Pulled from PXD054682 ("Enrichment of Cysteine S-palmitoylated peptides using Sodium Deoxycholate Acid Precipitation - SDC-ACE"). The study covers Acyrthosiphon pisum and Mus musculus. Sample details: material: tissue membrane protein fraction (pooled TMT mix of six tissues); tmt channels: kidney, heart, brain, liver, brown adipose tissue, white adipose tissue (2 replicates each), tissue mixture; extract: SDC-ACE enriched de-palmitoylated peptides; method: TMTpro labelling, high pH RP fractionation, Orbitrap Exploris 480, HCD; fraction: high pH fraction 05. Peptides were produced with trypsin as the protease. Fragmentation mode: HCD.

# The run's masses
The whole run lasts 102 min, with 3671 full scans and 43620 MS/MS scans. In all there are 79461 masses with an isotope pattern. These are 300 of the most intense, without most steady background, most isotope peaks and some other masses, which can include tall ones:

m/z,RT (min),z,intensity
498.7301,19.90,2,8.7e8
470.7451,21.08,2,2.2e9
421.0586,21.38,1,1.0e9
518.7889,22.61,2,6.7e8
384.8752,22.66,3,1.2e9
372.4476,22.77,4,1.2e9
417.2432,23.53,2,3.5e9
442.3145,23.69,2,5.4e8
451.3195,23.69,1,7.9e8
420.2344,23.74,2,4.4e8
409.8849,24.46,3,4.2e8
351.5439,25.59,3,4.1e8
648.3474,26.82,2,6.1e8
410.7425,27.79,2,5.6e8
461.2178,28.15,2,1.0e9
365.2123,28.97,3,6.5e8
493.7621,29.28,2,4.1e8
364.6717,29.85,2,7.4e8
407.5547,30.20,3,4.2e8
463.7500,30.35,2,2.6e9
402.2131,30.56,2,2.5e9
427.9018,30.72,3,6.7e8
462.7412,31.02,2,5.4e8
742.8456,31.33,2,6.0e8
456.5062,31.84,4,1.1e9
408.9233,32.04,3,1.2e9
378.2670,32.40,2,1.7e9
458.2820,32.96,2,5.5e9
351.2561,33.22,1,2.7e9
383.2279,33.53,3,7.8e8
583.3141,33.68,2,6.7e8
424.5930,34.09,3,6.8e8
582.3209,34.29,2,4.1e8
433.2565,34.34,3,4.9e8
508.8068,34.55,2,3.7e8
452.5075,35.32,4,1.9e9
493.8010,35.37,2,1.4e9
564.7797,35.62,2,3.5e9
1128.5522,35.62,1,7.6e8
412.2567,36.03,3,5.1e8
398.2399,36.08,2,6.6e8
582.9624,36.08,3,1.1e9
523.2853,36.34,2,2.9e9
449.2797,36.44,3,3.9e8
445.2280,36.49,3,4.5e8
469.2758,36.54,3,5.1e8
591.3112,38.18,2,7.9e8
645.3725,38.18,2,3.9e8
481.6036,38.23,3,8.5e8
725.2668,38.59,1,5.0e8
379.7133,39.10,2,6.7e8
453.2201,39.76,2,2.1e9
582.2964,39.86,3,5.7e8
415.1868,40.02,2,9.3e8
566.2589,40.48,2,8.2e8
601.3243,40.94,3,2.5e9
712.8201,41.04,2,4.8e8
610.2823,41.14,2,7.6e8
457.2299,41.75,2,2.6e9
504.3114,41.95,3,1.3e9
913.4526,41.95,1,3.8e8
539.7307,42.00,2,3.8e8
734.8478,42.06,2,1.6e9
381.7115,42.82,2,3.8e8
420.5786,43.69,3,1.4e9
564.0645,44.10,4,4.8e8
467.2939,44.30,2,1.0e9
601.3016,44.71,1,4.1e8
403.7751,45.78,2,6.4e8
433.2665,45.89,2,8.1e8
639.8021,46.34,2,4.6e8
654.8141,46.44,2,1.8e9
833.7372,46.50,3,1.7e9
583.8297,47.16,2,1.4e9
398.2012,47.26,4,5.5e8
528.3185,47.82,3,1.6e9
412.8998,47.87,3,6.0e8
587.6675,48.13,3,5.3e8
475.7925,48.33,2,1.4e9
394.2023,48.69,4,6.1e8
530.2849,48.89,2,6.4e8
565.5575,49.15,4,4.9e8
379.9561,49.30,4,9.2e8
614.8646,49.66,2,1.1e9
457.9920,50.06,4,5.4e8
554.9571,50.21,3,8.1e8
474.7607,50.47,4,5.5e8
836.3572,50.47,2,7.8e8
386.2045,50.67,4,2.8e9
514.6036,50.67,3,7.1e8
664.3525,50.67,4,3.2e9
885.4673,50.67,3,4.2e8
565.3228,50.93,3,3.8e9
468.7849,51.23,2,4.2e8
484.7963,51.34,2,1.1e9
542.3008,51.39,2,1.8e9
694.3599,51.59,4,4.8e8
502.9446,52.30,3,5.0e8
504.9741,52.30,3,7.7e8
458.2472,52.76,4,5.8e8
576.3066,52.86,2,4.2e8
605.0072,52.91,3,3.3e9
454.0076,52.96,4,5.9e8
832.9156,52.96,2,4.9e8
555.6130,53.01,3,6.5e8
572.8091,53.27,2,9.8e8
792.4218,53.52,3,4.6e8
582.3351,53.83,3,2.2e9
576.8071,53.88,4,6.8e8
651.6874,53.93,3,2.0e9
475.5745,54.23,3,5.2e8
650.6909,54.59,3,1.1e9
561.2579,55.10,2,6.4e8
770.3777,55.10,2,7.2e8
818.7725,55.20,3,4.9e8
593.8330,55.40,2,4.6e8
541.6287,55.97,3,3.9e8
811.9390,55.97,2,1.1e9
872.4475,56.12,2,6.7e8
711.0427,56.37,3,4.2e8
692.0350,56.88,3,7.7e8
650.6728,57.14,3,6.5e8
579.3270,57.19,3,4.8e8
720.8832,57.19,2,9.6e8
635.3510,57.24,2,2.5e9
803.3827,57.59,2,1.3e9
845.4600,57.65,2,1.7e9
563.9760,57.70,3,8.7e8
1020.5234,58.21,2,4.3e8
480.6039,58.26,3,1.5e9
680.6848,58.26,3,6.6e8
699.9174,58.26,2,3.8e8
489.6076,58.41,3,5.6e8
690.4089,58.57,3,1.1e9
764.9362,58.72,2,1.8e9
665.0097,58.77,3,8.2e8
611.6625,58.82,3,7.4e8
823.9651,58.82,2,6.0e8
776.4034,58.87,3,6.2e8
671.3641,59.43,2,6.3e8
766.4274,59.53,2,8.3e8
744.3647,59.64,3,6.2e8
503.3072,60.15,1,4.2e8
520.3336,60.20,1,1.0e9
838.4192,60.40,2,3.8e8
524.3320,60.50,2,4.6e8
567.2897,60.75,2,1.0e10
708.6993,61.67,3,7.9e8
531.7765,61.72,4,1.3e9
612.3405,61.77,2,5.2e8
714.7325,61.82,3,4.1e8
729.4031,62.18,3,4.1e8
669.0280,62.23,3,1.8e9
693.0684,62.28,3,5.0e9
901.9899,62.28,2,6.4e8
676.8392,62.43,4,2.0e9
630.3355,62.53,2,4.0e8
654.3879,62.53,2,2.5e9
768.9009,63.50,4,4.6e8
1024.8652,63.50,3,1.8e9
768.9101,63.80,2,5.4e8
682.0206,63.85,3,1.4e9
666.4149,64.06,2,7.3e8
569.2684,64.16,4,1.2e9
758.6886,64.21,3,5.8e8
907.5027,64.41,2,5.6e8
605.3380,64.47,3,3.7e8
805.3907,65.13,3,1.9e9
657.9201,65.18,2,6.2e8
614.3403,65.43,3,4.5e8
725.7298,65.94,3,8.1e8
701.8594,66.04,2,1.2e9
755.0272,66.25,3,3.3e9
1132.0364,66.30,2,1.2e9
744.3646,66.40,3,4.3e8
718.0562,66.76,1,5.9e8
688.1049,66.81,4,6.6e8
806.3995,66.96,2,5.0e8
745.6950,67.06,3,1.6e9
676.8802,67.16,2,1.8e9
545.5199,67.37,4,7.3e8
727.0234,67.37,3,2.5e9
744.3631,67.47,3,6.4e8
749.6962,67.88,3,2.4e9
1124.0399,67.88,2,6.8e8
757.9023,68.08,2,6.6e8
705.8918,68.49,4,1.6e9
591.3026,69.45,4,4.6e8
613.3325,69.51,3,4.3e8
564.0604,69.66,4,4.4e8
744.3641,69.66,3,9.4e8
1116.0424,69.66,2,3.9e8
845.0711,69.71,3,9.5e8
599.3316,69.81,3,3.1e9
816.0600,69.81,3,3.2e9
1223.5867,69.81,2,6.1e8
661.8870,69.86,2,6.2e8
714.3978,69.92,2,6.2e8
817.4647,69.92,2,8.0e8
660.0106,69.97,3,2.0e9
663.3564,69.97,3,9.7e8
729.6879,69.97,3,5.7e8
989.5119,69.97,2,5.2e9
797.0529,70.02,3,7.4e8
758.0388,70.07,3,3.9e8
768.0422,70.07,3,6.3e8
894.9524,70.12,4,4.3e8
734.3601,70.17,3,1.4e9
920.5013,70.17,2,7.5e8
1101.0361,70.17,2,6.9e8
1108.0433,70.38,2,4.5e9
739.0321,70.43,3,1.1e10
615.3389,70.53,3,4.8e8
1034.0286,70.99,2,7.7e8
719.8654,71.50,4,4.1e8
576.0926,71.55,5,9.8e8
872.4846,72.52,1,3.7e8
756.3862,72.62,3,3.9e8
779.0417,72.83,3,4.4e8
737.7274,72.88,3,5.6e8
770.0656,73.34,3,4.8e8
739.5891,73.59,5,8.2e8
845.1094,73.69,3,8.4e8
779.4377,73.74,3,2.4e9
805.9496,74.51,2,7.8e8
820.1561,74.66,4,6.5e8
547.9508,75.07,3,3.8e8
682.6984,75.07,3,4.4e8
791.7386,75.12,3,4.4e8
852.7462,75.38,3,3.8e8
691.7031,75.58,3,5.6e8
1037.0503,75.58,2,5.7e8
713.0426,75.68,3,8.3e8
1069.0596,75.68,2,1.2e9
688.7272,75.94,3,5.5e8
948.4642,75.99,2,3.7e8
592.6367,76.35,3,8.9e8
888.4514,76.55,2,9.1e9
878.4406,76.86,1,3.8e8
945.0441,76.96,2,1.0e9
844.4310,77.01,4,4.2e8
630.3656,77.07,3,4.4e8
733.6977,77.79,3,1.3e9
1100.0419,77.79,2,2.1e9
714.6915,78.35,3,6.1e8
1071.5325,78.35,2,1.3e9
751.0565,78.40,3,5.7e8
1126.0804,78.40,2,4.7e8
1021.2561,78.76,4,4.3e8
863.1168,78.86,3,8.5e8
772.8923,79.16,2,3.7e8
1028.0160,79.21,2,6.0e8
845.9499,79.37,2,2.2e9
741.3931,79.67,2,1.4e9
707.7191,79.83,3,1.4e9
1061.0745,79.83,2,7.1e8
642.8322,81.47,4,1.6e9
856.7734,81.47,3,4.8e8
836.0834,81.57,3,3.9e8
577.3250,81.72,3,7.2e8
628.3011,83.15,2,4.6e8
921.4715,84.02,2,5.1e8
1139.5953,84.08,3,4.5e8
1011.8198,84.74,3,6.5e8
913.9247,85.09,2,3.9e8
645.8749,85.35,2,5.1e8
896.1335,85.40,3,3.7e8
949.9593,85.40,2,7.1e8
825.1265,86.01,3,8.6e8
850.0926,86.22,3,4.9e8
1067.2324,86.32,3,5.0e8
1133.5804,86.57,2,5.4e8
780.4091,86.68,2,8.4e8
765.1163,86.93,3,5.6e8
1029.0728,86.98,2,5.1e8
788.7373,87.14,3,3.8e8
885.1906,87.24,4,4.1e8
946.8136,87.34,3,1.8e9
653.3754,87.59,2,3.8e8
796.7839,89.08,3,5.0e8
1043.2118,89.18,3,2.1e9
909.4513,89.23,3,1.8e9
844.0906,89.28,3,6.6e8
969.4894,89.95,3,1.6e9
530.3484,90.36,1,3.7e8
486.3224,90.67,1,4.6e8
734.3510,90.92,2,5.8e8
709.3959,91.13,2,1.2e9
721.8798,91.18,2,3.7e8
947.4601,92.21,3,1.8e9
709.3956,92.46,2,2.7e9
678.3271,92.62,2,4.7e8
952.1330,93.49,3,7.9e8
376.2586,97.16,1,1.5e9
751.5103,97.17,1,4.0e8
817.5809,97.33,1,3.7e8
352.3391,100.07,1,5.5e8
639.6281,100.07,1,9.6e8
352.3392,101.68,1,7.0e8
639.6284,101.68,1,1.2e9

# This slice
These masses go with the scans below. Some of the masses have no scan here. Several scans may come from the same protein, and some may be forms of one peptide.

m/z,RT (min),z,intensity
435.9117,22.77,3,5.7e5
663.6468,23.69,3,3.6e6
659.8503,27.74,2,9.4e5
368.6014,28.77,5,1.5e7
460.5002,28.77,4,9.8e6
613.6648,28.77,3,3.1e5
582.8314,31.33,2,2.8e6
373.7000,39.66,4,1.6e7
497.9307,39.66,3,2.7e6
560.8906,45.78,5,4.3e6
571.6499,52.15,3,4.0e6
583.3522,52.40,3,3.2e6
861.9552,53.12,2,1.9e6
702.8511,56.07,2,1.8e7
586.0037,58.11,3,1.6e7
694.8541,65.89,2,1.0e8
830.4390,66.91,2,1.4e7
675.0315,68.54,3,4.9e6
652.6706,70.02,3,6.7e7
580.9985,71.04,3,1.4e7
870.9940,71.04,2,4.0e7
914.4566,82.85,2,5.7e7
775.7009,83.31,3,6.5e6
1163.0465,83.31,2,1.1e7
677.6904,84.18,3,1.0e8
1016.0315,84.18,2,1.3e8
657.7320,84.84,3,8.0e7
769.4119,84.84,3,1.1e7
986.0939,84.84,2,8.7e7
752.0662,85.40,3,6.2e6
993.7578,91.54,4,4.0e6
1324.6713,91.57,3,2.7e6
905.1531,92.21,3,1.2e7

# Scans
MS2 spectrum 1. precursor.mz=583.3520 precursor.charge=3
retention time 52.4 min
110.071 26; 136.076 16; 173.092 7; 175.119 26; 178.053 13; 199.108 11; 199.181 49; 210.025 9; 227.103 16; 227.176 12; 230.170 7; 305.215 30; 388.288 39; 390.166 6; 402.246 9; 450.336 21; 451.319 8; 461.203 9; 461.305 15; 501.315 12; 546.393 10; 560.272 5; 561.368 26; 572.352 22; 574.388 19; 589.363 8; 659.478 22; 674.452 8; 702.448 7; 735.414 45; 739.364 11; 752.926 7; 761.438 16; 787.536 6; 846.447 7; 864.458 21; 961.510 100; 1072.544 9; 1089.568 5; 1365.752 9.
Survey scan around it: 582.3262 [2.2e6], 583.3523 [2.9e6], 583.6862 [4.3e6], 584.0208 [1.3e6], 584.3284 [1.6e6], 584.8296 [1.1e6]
Peak assignments: y1 175.119, y3 402.246, y4 501.315, y5 572.352, y6 735.414, y7 864.458, y8 961.510, y9 1089.568, y10++ 761.438, b2 227.176, b3 659.478, b4 787.536, y7-H2O 846.447, y9-NH3 1072.544, y10-NH3++ 752.926, a2 199.181, PE-CO internal 199.108, PE internal 227.103, PEY internal 390.166, PEYA internal 461.203, IK[+304.2071] internal 546.393, PEYAV internal 560.272, K[+304.2071]Q internal 561.368, IK[+304.2071]Q internal 674.452, immonium Y 136.076, intact tag 305.215
Peptide matches:
1. IIK[+304.2071]QPEYAVVQR: 99%

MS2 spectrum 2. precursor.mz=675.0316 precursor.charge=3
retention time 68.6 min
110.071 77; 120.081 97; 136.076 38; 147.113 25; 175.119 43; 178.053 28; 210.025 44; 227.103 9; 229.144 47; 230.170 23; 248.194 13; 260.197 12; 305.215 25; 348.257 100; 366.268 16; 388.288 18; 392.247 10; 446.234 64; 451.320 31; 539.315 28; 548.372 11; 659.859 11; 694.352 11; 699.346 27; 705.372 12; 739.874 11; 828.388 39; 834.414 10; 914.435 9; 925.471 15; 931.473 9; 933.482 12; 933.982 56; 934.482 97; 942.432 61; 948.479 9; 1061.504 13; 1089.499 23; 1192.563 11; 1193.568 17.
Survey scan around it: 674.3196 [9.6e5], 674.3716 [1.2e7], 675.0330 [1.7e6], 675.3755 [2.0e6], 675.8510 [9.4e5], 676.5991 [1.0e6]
Peak assignments: y1 175.119, y6 705.372, y7 834.414, b8++ 659.859, b9++ 739.874, intact tag 305.215
Peptide matches:
1. [+304.2071]-LRELQNMEC[+57.0215]VTAVR: 90%

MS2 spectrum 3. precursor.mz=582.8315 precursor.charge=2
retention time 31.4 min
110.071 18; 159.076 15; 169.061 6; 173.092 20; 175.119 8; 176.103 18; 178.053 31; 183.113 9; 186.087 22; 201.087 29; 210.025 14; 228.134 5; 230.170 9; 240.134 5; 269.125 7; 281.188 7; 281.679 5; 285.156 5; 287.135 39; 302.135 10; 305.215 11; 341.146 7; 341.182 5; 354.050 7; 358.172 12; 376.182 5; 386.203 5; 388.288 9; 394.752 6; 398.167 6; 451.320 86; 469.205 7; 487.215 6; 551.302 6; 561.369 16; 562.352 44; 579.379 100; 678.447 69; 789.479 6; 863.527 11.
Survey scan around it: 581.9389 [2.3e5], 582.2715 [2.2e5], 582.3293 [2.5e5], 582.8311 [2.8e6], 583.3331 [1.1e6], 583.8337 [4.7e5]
Peak assignments: y1 451.320, y3 579.379, y4 678.447, y7 863.527, b2 173.092, b3 302.135, b6 487.215, y3-H2O 561.369, y3-NH3 562.352, b6-H2O 469.205, AGG internal 186.087, AE internal 201.087, GVA internal 228.134, AGGV internal 285.156, intact tag 305.215
Peptide matches:
1. TAEAGGVAGK[+304.2071]: 95%

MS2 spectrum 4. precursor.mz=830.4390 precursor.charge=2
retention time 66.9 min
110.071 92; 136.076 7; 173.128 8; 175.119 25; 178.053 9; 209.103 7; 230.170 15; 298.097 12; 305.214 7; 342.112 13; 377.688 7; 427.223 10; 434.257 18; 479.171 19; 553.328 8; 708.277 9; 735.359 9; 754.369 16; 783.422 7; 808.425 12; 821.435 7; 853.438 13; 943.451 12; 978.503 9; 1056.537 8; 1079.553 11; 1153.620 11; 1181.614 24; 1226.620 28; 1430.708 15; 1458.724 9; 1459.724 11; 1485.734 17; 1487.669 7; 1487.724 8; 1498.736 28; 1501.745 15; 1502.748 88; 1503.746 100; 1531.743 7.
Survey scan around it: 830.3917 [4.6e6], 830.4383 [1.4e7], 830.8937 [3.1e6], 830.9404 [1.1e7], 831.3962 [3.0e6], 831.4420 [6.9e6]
Peak assignments: y1 175.119, y9 978.503, y10 1079.553, y11 1226.620, b1 434.257, b4 783.422, b5 943.451, b6 1056.537, a2 553.328, precursor-H2O++ 821.435, intact tag 305.214
Peptide matches:
1. [+304.2071]-EFTTC[+57.0215]LTTAGVR: 99%

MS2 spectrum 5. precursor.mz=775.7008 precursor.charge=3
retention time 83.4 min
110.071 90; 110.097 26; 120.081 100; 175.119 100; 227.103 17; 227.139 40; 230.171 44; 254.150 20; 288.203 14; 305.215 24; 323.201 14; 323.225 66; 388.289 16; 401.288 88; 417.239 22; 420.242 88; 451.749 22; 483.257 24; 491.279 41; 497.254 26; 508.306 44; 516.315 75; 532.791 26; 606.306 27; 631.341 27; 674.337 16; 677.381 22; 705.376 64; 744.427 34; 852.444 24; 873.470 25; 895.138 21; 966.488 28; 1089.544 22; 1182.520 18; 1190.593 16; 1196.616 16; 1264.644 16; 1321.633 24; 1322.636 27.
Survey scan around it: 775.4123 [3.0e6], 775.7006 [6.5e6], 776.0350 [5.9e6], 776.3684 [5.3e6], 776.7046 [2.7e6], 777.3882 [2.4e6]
Peak assignments: y1 175.119, b3 606.306, b4 705.376, b5 852.444, b6 966.488, y10-CH4SO 1182.520, a4 677.381, immonium F 120.081, intact tag 305.215
Peptide matches:
1. [+304.2071]-EDGVFNISM[+15.9949]DNTC[+57.0215]SLFR: 90%

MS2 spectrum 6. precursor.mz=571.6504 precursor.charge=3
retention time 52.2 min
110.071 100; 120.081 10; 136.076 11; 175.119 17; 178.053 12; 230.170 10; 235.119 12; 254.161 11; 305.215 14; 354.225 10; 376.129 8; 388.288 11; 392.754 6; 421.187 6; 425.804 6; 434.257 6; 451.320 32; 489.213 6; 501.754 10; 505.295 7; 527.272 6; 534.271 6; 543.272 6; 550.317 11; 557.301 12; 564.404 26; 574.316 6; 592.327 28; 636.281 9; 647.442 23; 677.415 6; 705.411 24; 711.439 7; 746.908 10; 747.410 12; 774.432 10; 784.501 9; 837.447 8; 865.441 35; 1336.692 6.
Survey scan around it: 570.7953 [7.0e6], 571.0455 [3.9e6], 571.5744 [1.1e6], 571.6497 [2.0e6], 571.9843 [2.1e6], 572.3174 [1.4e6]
Peak assignments: y1 451.320, y2 564.404, y3 711.439, b1 434.257, b2 505.295, b3 592.327, b4 705.411, b5 865.441, b6++ 501.754, y3-CH4SO 647.442, y4-CH4SO 784.501, b3-H2O 574.316, a4 677.415, a5 837.447, precursor-CH4SO+++ 550.317, immonium H 110.071, intact tag 305.215
Peptide matches:
1. [+304.2071]-EASIC[+57.0215]HM[+15.9949]LK[+304.2071]: 99%

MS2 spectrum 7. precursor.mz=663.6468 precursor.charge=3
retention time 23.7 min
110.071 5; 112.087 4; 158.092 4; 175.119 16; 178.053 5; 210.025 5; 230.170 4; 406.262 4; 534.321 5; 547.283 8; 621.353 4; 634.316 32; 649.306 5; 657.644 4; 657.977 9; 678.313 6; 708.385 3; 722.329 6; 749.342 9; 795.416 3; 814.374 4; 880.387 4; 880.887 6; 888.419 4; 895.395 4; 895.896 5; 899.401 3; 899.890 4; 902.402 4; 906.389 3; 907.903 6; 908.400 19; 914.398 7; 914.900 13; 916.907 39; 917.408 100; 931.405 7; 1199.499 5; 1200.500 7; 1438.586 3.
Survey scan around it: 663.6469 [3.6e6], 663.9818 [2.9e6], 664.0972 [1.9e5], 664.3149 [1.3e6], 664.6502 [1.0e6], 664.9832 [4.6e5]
Peak assignments: y1 175.119, y5 547.283, y6 634.316, y7 749.342, b1 406.262, b2 534.321, b3 621.353, b4 708.385, b5 795.416, b9++ 678.313, b14++ 907.903, y1-NH3 158.092, y8-NH3 888.419, y13-NH3 1438.586, b14-NH3++ 899.401, precursor-H2O+++ 657.644, precursor-NH3+++ 657.977, immonium R-NH3 112.087
Peptide matches:
1. [+304.2071]-TQSSSC[+57.0215]ERDSPSTSR: 99%

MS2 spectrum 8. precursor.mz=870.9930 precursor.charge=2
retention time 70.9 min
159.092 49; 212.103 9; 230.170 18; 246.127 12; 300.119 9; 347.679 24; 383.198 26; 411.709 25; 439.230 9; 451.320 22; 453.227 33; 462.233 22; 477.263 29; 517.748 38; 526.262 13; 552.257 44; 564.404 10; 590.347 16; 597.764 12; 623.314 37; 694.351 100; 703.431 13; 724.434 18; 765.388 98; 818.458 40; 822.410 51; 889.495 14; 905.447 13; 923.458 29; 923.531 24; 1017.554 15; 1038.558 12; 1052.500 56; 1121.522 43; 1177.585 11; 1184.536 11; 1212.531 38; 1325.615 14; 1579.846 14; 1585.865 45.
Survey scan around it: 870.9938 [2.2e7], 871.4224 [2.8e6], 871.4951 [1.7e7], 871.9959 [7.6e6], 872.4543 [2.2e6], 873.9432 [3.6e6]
Peak assignments: y1 451.320, y2 564.404, y3 724.434, y5 923.531, y6 1038.558, b2 477.263, b3 590.347, b4 703.431, b5 818.458, b6 889.495, b7 1017.554, b8 1177.585
Peptide matches:
1. [+304.2071]-GDILDAQC[+57.0215]LK[+304.2071]: 99%

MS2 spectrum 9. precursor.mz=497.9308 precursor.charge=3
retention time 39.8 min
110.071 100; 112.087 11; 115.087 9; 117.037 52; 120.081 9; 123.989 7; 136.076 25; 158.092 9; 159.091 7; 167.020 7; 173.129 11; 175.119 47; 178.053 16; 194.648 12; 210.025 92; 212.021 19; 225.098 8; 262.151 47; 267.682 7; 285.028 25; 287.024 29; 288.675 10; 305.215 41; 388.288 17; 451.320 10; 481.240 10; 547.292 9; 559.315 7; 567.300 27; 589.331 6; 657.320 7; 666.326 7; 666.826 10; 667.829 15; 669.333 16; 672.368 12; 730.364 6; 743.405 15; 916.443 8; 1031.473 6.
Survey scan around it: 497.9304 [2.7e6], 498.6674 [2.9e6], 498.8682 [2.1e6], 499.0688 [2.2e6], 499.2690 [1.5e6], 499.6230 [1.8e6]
Peak assignments: y1 175.119, y2 262.151, y5 567.300, y6 730.364, y7 916.443, y8 1031.473, b2++ 288.675, b6++ 547.292, y1-NH3 158.092, b2-NH3 559.315, immonium H 110.071, immonium R-NH3 112.087, immonium Y 136.076, immonium W 159.091, intact tag 305.215
Peptide matches:
1. [+304.2071]-RDWYPAHSR: 99%

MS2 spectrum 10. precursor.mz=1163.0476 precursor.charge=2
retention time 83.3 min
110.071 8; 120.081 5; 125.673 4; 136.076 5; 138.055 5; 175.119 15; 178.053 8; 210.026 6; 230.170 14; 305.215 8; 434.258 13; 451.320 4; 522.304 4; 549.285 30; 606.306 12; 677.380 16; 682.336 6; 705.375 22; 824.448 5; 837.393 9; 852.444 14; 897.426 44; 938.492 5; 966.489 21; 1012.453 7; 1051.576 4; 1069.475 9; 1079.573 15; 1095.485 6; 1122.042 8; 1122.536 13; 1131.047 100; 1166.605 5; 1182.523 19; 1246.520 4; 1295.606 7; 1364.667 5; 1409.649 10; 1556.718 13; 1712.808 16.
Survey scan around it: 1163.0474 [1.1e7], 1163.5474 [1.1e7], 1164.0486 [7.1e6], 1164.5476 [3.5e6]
The same neutral mass as scan 5, in a different charge state and at about the same time. The peaks in common include that scan's b3, b4, b5, b6 and y1.
Peak assignments: y1 175.119, y4 522.304, y5 682.336, y7 897.426, y8 1012.453, y10 1246.520, b1 434.258, b2 549.285, b3 606.306, b4 705.375, b5 852.444, b6 966.489, b7 1079.573, b8 1166.605, y9-CH4SO 1095.485, y10-CH4SO 1182.523, y11-CH4SO 1295.606, y12-CH4SO 1409.649, y13-CH4SO 1556.718, y15-CH4SO 1712.808, b10-CH4SO 1364.667, a4 677.380, a5 824.448, a6 938.492, a7 1051.576, precursor-CH4SO++ 1131.047, immonium F 120.081, intact tag 305.215
Peptide matches:
1. [+304.2071]-EDGVFNISM[+15.9949]DNTC[+57.0215]SLFR: 99%

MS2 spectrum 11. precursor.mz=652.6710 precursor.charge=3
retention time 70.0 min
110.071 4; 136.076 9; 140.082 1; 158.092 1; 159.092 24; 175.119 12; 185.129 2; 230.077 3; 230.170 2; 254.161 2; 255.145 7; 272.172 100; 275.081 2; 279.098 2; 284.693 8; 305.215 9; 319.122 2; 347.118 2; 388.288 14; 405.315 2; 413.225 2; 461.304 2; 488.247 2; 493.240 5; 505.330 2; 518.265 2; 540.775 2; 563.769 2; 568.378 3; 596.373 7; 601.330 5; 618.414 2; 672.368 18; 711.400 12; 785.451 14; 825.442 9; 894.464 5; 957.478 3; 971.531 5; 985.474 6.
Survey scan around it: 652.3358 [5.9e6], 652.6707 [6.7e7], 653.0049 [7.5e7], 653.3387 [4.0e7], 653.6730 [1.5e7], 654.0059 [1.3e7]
Peak assignments: y1 175.119, y2 272.172, y4 488.247, y5 601.330, y6 672.368, y7 785.451, y8 971.531, b2 596.373, b3 711.400, b4 825.442, b4++ 413.225, b5 985.474, b5++ 493.240, y1-NH3 158.092, y2-H2O 254.161, y2-NH3 255.145, a1 405.315, a2 568.378, a5 957.478, LA internal 185.129, DN internal 230.077, NC[+57.0215] internal 275.081, YD internal 279.098, C[+57.0215]W-CO internal 319.122, C[+57.0215]W internal 347.118, immonium Y 136.076, immonium W 159.092, intact tag 305.215
Peptide matches:
1. K[+304.2071]YDNC[+57.0215]WLALTDPR: 80%
2. [+304.2071]-KYDNC[+57.0215]WLALTDPR: 20%
Localization is not certain.

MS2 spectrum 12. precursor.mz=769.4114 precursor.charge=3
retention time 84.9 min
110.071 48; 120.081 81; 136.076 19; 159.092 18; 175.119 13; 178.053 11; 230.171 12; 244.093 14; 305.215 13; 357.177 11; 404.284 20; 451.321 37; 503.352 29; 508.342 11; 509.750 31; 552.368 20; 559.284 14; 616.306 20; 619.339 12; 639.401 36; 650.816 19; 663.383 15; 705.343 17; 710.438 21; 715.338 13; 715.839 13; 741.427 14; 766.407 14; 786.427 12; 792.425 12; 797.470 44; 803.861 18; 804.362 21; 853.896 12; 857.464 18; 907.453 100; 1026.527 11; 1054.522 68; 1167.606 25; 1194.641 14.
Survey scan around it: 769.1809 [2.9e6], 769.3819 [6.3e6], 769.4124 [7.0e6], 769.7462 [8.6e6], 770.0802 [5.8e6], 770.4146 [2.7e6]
Peak assignments: y1 451.321, y2 552.368, y3 639.401, y4 710.438, y5 797.470, b1 404.284, b2 503.352, b3 663.383, b4 792.425, b5 907.453, b6 1054.522, b7 1167.606, a6 1026.527, QD internal 244.093, LQD internal 357.177, immonium F 120.081, intact tag 305.215
Peptide matches:
1. [+304.2071]-VVC[+57.0215]EDFLQDVSASTK[+304.2071]: 99%

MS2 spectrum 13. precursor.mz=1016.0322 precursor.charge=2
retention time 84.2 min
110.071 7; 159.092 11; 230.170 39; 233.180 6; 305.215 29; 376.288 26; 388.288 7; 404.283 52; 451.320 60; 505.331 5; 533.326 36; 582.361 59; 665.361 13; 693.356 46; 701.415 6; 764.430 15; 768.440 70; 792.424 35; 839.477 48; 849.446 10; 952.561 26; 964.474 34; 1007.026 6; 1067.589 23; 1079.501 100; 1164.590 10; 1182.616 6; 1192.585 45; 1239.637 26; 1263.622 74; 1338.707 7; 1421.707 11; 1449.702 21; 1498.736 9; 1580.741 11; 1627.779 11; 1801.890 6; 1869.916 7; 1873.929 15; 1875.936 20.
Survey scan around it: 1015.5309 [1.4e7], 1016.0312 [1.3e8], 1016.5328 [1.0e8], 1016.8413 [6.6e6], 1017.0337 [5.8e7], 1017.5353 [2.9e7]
Peak assignments: y1 451.320, y2 582.361, y3 768.440, y4 839.477, y5 952.561, y6 1067.589, y7 1182.616, y8 1239.637, y9 1338.707, y10 1498.736, y11 1627.779, b1 404.283, b2 533.326, b3 693.356, b4 792.424, b5 849.446, b6 964.474, b7 1079.501, b8 1192.585, b9 1263.622, b10 1449.702, b11 1580.741, a1 376.288, a2 505.331, a3 665.361, a4 764.430, a8 1164.590, a10 1421.707, precursor-H2O++ 1007.026, immonium W 159.092, intact tag 305.215
Peptide matches:
1. [+304.2071]-VEC[+57.0215]VGDDIAWMK[+304.2071]: 99%

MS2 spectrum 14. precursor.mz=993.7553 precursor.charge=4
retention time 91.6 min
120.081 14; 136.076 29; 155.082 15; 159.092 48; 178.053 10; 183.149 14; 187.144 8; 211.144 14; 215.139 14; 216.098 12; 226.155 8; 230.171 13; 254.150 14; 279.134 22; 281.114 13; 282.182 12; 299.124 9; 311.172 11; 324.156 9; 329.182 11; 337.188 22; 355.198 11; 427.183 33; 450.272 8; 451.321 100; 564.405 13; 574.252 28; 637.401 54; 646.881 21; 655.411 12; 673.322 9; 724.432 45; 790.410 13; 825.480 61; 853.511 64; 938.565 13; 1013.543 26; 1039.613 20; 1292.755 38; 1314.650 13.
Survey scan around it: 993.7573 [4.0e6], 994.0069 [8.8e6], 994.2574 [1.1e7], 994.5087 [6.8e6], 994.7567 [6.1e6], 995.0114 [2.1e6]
Peak assignments: y1 451.321, y2 637.401, y3 724.432, y4 825.480, y5 938.565, y6 1039.613, y9 1292.755, y9++ 646.881, b2 216.098, b3 329.182, b7 790.410, b3-H2O 311.172, PG internal 155.082, PL-CO internal 183.149, TI-CO internal 187.144, PL internal 211.144, TI internal 215.139, PGV internal 254.150, PLA internal 282.182, PGVT internal 355.198, immonium F 120.081, immonium Y 136.076, immonium W 159.092
Peptide matches:
1. NTIFTNVAETSDGGVYWEGIDEPLAPGVTITSWK[+304.2071]: 90%

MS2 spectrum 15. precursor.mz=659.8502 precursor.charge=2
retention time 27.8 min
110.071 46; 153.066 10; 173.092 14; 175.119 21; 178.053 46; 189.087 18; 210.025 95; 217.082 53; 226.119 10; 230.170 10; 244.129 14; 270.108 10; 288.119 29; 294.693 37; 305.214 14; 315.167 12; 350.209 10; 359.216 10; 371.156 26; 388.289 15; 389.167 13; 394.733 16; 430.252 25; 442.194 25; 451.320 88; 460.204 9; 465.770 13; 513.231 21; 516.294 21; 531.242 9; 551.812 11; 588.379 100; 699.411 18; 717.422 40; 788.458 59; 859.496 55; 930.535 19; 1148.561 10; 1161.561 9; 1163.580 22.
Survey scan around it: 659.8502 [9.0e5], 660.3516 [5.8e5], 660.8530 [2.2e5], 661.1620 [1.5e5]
Peak assignments: y1 451.320, y2 588.379, y3 717.422, y4 788.458, y5 859.496, y5++ 430.252, y6 930.535, y6++ 465.770, y7++ 516.294, y8++ 551.812, b2 217.082, b3 288.119, b4 389.167, b5 460.204, b6 531.242, y3-H2O 699.411, b3-H2O 270.108, b4-H2O 371.156, b5-H2O 442.194, b6-H2O 513.231, a2 189.087, AT internal 173.092, ATA-H2O internal 226.119, ATA internal 244.129, ATAA internal 315.167, immonium H 110.071, intact tag 305.214
Peptide matches:
1. SEATAAAEHK[+304.2071]: 99%

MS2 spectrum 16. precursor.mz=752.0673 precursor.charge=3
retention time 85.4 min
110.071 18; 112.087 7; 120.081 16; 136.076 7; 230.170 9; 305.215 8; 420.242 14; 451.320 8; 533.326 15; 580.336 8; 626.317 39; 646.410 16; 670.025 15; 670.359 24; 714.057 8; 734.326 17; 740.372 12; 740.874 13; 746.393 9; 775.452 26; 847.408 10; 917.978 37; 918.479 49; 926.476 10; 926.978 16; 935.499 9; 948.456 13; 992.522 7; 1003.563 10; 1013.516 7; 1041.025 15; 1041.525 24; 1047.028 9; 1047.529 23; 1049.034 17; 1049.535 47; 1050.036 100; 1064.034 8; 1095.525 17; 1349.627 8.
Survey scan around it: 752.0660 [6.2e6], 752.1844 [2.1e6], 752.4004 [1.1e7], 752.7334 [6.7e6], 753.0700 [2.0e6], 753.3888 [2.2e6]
Peak assignments: y6 734.326, y7 847.408, y8 948.456, y9 1095.525, y10++ 626.317, y12++ 740.372, y15++ 917.978, b1 420.242, b2 533.326, b3 646.410, b4 775.452, b6 1003.563, b7++ 580.336, b13++ 926.476, y11-NH3 1349.627, precursor-NH3+++ 746.393, immonium R-NH3 112.087, immonium F 120.081, intact tag 305.215, y12++ iso1 740.874, y15++ iso1 918.479, b13++ iso1 926.978
Peptide matches:
1. [+304.2071]-DLLEIDRFTIC[+57.0215]GNRID: 99%

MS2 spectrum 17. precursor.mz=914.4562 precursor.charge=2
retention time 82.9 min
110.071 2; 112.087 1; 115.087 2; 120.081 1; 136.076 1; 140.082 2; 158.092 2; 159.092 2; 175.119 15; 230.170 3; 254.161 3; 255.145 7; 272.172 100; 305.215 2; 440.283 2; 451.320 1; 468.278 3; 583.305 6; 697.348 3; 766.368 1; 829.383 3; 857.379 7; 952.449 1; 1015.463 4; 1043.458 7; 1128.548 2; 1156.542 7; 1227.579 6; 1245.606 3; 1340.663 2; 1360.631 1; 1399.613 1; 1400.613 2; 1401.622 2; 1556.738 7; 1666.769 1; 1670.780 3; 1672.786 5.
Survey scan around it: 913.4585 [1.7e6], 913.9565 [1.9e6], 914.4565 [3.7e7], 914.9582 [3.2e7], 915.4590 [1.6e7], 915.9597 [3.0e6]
Peak assignments: y1 175.119, y2 272.172, y10 1245.606, y11 1360.631, b1 468.278, b2 583.305, b3 697.348, b4 857.379, b5 1043.458, b6 1156.542, b7 1227.579, b8 1340.663, b10 1556.738, y1-NH3 158.092, y2-H2O 254.161, y2-NH3 255.145, a1 440.283, a4 829.383, a5 1015.463, a6 1128.548, immonium R-NH3 112.087, immonium Y 136.076, immonium W 159.092, intact tag 305.215
Peptide matches:
1. [+304.2071]-YDNC[+57.0215]WLALTDPR: 99%

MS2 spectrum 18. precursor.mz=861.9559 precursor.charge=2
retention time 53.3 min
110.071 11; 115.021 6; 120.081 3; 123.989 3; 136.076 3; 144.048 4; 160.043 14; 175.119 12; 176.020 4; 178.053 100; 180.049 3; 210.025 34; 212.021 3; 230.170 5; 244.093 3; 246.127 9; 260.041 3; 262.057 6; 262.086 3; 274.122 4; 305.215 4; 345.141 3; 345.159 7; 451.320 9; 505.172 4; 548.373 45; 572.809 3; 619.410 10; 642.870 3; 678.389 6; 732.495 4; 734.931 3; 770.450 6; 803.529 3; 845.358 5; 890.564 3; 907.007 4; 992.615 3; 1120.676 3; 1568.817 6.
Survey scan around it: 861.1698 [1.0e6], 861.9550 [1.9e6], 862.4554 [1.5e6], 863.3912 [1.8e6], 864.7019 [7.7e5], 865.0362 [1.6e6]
Peak assignments: y1 451.320, y2 548.373, y3 619.410, y4 732.495, y5 803.529, y6 890.564, b2 262.086, b5 505.172, GGE internal 244.093, TGGE internal 345.141, intact tag 305.215
Peptide matches:
1. C[+57.0215]TGGEVGATSALAPK[+304.2071]: 99%

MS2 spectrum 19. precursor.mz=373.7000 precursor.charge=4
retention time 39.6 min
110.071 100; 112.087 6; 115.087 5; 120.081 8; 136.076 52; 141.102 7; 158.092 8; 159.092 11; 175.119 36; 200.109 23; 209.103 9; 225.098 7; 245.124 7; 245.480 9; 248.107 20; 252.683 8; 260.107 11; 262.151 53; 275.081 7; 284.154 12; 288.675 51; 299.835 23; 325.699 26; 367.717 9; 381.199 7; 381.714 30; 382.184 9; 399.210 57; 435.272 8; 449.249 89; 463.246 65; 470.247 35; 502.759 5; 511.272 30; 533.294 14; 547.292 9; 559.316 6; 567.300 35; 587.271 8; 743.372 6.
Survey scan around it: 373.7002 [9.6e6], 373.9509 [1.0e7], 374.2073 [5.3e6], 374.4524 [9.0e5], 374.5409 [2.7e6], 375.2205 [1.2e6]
Same neutral mass as scan 9, in a different charge state and at about the same time. Recurring here: that scan's b2++, b6++, y1, y2 and y5.
Peak assignments: y1 175.119, y2 262.151, y3 399.210, y3++ 200.109, y4 470.247, y5 567.300, y5++ 284.154, b2++ 288.675, b3++ 381.714, b4++ 463.246, b6++ 547.292, y1-NH3 158.092, y2-NH3 245.124, y3-H2O 381.199, y3-NH3 382.184, b2-NH3 559.316, AH internal 209.103, HS internal 225.098, immonium H 110.071, immonium R-NH3 112.087, immonium Y 136.076, immonium W 159.092
Peptide matches:
1. [+304.2071]-RDWYPAHSR: 99%

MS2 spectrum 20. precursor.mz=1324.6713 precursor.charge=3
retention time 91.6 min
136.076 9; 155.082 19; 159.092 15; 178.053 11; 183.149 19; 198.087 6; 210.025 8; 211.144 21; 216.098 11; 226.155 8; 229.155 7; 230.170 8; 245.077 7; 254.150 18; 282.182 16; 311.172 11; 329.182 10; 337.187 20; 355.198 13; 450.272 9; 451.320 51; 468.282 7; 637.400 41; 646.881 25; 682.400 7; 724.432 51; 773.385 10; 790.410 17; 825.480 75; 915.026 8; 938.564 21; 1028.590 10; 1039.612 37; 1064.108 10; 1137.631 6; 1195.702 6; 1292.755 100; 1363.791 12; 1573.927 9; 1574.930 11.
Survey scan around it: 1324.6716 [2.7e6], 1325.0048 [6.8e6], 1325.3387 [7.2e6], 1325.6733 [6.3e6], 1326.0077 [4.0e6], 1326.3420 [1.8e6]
Same neutral mass as scan 14, at another charge and at about the same time. The peaks in common include scan 14's y1, y2, y3, y4, y5, y6, y9 and y9++.
Peak assignments: y1 451.320, y2 637.400, y3 724.432, y4 825.480, y5 938.564, y6 1039.612, y8 1195.702, y9 1292.755, y9++ 646.881, y10 1363.791, y10++ 682.400, y12 1573.927, b2 216.098, b3 329.182, b7 790.410, b2-H2O 198.087, b3-H2O 311.172, b7-NH3 773.385, PG internal 155.082, PL-CO internal 183.149, PL internal 211.144, DE internal 245.077, PGV internal 254.150, PLA internal 282.182, PGVT internal 355.198, PGVTI internal 468.282, immonium Y 136.076, immonium W 159.092, y12 iso1 1574.930
Peptide matches:
1. NTIFTNVAETSDGGVYWEGIDEPLAPGVTITSWK[+304.2071]: 90%

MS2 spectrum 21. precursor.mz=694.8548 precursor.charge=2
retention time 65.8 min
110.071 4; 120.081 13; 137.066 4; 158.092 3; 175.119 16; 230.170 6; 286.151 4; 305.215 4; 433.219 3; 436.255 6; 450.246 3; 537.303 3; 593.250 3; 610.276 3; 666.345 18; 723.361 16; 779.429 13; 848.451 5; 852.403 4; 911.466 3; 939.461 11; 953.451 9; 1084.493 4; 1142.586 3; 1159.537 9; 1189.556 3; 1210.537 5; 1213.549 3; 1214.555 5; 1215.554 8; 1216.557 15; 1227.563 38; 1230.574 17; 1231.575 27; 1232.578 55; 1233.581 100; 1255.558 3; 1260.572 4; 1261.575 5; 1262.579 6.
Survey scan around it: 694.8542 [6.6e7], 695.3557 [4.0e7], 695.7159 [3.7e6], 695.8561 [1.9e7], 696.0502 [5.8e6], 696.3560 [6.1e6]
Peak assignments: y1 175.119, y3 450.246, y4 610.276, y5 723.361, y6 852.403, y7 953.451, b1 436.255, b2 537.303, b3 666.345, b4 779.429, b5 939.461, y1-NH3 158.092, y2-NH3 286.151, y3-NH3 433.219, y4-NH3 593.250, a5 911.466, immonium F 120.081, intact tag 305.215
Peptide matches:
1. [+304.2071]-MTELC[+57.0215]FQR: 99%

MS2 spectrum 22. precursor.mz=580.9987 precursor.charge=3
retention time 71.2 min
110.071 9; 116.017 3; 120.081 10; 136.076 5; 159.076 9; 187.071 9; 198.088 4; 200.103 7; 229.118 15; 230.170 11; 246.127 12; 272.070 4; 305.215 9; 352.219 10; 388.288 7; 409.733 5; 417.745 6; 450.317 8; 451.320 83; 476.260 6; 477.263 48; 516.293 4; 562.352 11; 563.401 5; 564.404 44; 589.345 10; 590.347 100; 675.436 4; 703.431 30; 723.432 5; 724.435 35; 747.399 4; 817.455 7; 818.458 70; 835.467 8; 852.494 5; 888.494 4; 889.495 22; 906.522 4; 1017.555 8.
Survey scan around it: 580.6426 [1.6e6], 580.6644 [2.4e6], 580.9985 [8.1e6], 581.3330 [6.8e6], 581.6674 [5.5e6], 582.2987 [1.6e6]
The same neutral mass as scan 8, in a different charge state and at about the same time. The peaks in common include scan 8's b3, b4, b5, b6, b7, y1, y2 and y3.
Peak assignments: y1 451.320, y2 564.404, y3 724.435, y4 852.494, b2 477.263, b3 590.347, b4 703.431, b5 818.458, b6 889.495, b7 1017.555, y4-NH3 835.467, a3 562.352, a4 675.436, DA-CO internal 159.076, DA internal 187.071, AQ internal 200.103, DI internal 229.118, intact tag 305.215
Peptide matches:
1. [+304.2071]-GDILDAQC[+57.0215]LK[+304.2071]: 99%

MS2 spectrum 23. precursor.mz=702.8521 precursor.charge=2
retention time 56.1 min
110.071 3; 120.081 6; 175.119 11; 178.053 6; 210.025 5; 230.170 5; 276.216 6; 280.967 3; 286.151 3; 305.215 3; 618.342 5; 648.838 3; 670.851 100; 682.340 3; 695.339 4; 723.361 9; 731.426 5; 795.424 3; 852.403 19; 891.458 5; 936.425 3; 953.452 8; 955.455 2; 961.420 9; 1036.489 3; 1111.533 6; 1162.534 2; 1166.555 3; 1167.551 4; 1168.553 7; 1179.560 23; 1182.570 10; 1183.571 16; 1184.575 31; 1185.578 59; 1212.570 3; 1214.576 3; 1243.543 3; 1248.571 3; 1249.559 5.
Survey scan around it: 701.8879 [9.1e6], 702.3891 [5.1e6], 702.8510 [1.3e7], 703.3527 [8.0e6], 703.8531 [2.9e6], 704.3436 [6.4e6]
Relative to scan 21, this peptide measures about 15.99 Da heavier. The peaks in common include that scan's y1, y5, y6 and y7. Shifted by that mass: scan 21's b3 to 682.340, b4 to 795.424, b5 to 955.455.
Peak assignments: y1 175.119, y5 723.361, y6 852.403, y7 953.452, b3 682.340, b4 795.424, b5 955.455, y2-NH3 286.151, y7-NH3 936.425, b3-CH4SO 618.342, b4-CH4SO 731.426, b5-CH4SO 891.458, b7-H2O 1212.570, precursor-CH4SO++ 670.851, immonium F 120.081, intact tag 305.215
Peptide matches:
1. [+304.2071]-M[+15.9949]TELC[+57.0215]FQR: 99%

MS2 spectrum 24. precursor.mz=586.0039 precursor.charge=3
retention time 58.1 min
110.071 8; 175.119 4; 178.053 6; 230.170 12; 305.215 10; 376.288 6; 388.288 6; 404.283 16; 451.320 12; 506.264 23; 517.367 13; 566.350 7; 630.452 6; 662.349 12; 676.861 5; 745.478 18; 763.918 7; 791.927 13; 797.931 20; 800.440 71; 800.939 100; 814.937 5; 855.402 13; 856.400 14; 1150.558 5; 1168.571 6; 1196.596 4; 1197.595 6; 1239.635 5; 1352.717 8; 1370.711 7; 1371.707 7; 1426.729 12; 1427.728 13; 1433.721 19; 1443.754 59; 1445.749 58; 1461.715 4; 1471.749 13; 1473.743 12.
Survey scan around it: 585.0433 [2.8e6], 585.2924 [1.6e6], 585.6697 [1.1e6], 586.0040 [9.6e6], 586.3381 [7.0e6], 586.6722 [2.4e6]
Peak assignments: y1 451.320, y2 566.350, y5++ 506.264, y7 1239.635, y8 1352.717, y8++ 676.861, b1 404.283, b2 517.367, b3 630.452, b4 745.478, a1 376.288, intact tag 305.215
Peptide matches:
1. [+304.2071]-VILDC[+57.0215]ERDK[+304.2071]: 99%

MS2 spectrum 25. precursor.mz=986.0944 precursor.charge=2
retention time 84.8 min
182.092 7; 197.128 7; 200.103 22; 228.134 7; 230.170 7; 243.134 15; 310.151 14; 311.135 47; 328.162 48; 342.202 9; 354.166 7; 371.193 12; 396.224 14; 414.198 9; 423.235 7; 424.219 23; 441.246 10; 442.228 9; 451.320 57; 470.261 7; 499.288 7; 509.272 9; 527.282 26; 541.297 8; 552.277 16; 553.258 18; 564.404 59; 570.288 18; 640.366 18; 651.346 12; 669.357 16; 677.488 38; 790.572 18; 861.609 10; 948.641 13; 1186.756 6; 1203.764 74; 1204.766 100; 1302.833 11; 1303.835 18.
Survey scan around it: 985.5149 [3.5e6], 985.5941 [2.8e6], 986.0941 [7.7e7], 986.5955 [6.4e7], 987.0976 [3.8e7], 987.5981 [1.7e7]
Peak assignments: y1 451.320, y2 564.404, y3 677.488, y4 790.572, y5 861.609, y6 948.641, y9 1203.764, y10 1302.833, b2 200.103, b3 328.162, b4 441.246, b5 570.288, b6 669.357, b2-H2O 182.092, b3-H2O 310.151, b3-NH3 311.135, b4-H2O 423.235, b4-NH3 424.219, b5-H2O 552.277, b5-NH3 553.258, b6-H2O 651.346, VP internal 197.128, IE internal 243.134, IEV internal 342.202, QIE internal 371.193, PSASA internal 414.198, AQIE internal 442.228, QIEV internal 470.261, PSASAL internal 527.282, y9 iso1 1204.766
Peptide matches:
1. QAQIEVVPSASALIIK[+304.2071]: 99%

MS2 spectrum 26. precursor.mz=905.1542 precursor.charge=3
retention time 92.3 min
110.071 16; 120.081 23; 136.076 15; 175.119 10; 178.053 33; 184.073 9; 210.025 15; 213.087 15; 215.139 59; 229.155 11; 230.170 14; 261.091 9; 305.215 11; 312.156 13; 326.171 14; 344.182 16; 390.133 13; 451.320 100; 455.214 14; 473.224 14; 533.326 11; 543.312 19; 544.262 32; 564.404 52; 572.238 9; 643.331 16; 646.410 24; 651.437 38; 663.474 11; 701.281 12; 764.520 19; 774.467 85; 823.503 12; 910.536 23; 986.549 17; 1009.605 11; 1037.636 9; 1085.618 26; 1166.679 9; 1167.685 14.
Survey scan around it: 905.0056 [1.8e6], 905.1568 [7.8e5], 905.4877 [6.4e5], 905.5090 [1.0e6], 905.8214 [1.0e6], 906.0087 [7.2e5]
Peak assignments: y1 451.320, y2 564.404, y3 663.474, y4 823.503, y5 910.536, y6 1009.605, b2 533.326, b3 646.410, b4 774.467, b6 986.549, b7 1085.618, PD internal 213.087, ME internal 261.091, PDV internal 312.156, MEE internal 390.133, PDVME internal 572.238, PDVMEE internal 701.281, intact tag 305.215
Peptide matches:
1. [+304.2071]-EVIQPDVMEEMVVSC[+57.0215]VIK[+304.2071]: 99%

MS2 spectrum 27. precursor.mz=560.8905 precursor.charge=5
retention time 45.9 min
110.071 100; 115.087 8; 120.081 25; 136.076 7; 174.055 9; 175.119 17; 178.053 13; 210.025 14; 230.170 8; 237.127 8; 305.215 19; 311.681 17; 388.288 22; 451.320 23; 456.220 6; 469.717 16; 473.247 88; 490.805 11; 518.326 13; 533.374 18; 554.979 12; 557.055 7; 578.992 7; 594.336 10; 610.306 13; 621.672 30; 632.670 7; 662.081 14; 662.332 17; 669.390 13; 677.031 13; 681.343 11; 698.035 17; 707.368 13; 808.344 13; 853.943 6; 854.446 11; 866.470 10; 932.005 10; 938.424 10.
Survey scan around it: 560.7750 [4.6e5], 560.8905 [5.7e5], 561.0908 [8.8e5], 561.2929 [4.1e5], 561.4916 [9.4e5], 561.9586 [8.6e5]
Peak assignments: y1 175.119, y4 473.247, y4++ 237.127, y5 610.306, y6 681.343, y8 938.424, y8++ 469.717, b3++ 490.805, b8+++ 554.979, b10++ 932.005, b10+++ 621.672, b12+++ 707.368, y4-NH3 456.220, immonium H 110.071, intact tag 305.215
Peptide matches:
1. [+304.2071]-NK[+304.2071]EWRPQDAEPC[+57.0215]AHPNSR: 90%

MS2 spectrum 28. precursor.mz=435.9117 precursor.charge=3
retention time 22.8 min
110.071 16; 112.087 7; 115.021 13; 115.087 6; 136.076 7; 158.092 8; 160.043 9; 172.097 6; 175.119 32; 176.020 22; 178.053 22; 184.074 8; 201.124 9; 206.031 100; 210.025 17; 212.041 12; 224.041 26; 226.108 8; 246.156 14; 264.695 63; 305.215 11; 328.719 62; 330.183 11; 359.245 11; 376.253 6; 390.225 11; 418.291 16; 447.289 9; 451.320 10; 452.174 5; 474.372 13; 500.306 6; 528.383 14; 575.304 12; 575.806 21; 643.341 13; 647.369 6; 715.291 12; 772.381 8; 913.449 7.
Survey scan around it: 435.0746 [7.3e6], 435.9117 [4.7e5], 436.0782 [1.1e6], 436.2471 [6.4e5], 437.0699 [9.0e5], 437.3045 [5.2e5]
Peak assignments: y1 175.119, y2 246.156, y5++ 330.183, b1 376.253, b2 447.289, b4 647.369, y1-NH3 158.092, y8-NH3 913.449, immonium R-NH3 112.087, intact tag 305.215
Peptide matches:
1. [+304.2071]-AAAEQREAR: 85%

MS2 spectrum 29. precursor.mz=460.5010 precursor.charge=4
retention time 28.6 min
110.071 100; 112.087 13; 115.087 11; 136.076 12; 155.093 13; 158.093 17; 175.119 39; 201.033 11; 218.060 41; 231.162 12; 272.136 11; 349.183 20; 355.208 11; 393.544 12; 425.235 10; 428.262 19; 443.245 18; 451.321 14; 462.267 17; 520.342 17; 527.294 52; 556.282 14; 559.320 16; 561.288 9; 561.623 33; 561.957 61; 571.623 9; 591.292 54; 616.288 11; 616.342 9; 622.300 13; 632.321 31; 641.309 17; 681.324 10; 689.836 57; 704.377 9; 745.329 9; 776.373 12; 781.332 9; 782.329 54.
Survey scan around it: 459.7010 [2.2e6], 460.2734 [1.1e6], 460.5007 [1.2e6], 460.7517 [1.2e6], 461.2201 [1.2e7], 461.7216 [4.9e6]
Peak assignments: y1 175.119, y3 349.183, y4 462.267, y5 559.320, y6 616.342, y7 776.373, y11++ 641.309, y12++ 689.836, b1++ 231.162, b6+++ 355.208, y1-NH3 158.093, y12-NH3++ 681.324, b8-NH3++ 632.321, C[+57.0215]G internal 218.060, RD internal 272.136, immonium H 110.071, immonium R-NH3 112.087
Peptide matches:
1. [+304.2071]-RPPHRDC[+57.0215]GPLSSR: 99%

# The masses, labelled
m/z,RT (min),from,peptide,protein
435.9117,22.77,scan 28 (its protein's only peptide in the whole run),[+304.2071]-AAAEQREAR,Dapk3 (rests on one peptide)
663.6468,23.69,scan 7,[+304.2071]-TQSSSC[+57.0215]ERDSPSTSR,Cask
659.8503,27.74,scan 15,SEATAAAEHK[+304.2071],Pck1
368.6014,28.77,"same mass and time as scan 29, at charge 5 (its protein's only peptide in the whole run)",[+304.2071]-RPPHRDC[+57.0215]GPLSSR,Pom121 (rests on one peptide)
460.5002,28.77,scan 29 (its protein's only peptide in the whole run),[+304.2071]-RPPHRDC[+57.0215]GPLSSR,Pom121 (rests on one peptide)
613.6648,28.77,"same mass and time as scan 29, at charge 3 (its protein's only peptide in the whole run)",[+304.2071]-RPPHRDC[+57.0215]GPLSSR,Pom121 (rests on one peptide)
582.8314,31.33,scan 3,TAEAGGVAGK[+304.2071],Parp1
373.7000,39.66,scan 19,[+304.2071]-RDWYPAHSR,Hspb1
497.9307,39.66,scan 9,[+304.2071]-RDWYPAHSR,Hspb1
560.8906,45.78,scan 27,[+304.2071]-NK[+304.2071]EWRPQDAEPC[+57.0215]AHPNSR,Pck1
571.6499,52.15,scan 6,[+304.2071]-EASIC[+57.0215]HM[+15.9949]LK[+304.2071],Cask
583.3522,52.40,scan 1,IIK[+304.2071]QPEYAVVQR,Nrcam
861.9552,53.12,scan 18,C[+57.0215]TGGEVGATSALAPK[+304.2071],Rpl12
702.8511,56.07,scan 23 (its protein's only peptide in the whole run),[+304.2071]-M[+15.9949]TELC[+57.0215]FQR,Timm10b (rests on one peptide)
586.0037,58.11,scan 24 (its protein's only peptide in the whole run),[+304.2071]-VILDC[+57.0215]ERDK[+304.2071],Gria2 (rests on one peptide)
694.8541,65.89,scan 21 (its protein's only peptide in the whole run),[+304.2071]-MTELC[+57.0215]FQR,Timm10b (rests on one peptide)
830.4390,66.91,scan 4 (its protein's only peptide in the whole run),[+304.2071]-EFTTC[+57.0215]LTTAGVR,Fam114a2 (rests on one peptide)
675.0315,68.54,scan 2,[+304.2071]-LRELQNMEC[+57.0215]VTAVR,Hectd4
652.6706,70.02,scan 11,K[+304.2071]YDNC[+57.0215]WLALTDPR (site uncertain),Pck1
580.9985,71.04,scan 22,[+304.2071]-GDILDAQC[+57.0215]LK[+304.2071],Hsd3b4 (or a close relative)
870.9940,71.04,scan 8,[+304.2071]-GDILDAQC[+57.0215]LK[+304.2071],Hsd3b4 (or a close relative)
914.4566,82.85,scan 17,[+304.2071]-YDNC[+57.0215]WLALTDPR,Pck1
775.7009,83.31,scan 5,[+304.2071]-EDGVFNISM[+15.9949]DNTC[+57.0215]SLFR,Gmps
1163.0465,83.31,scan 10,[+304.2071]-EDGVFNISM[+15.9949]DNTC[+57.0215]SLFR,Gmps
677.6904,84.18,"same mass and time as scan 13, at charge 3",[+304.2071]-VEC[+57.0215]VGDDIAWMK[+304.2071],Pck1
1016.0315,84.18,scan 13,[+304.2071]-VEC[+57.0215]VGDDIAWMK[+304.2071],Pck1
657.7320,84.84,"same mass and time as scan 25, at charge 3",QAQIEVVPSASALIIK[+304.2071],Rpl12
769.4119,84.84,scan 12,[+304.2071]-VVC[+57.0215]EDFLQDVSASTK[+304.2071],Parp1
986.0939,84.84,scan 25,QAQIEVVPSASALIIK[+304.2071],Rpl12
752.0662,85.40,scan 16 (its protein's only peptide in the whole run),[+304.2071]-DLLEIDRFTIC[+57.0215]GNRID,Tapt1 (rests on one peptide)
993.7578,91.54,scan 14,NTIFTNVAETSDGGVYWEGIDEPLAPGVTITSWK[+304.2071],Pck1
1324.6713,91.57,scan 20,NTIFTNVAETSDGGVYWEGIDEPLAPGVTITSWK[+304.2071],Pck1
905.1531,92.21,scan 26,[+304.2071]-EVIQPDVMEEMVVSC[+57.0215]VIK[+304.2071],Hectd4

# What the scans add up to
- Scans 2 and 26: 2 peptides of HECT domain E3 ubiquitin protein ligase 4 (Hectd4, E9Q2E4). These scans cover residues 1319-1336 and 4250-4263 of its 4418 residues.
- Scans 3 and 12: 2 peptides of Poly [ADP-ribose] polymerase (Parp1, Q921K2). These scans cover residues 88-97 and 454-468 of its 1014 residues.
- Scans 6 and 7: 2 peptides of Peripheral plasma membrane protein CASK (Cask, O70589). These scans cover residues 62-70 and 573-587 of its 926 residues.
- Scans 11, 13, 14, 15, 17, 20 and 27: 6 peptides of Phosphoenolpyruvate carboxykinase, cytosolic [GTP] (Pck1, Q9Z2V4). These scans cover residues 71-83, 305-316, 354-405 and 462-471 of its 622 residues.
- Scans 18 and 25: 2 peptides of Large ribosomal subunit protein uL11 (Rpl12, P35979). These scans cover residues 17-31 and 68-83 of its 165 residues.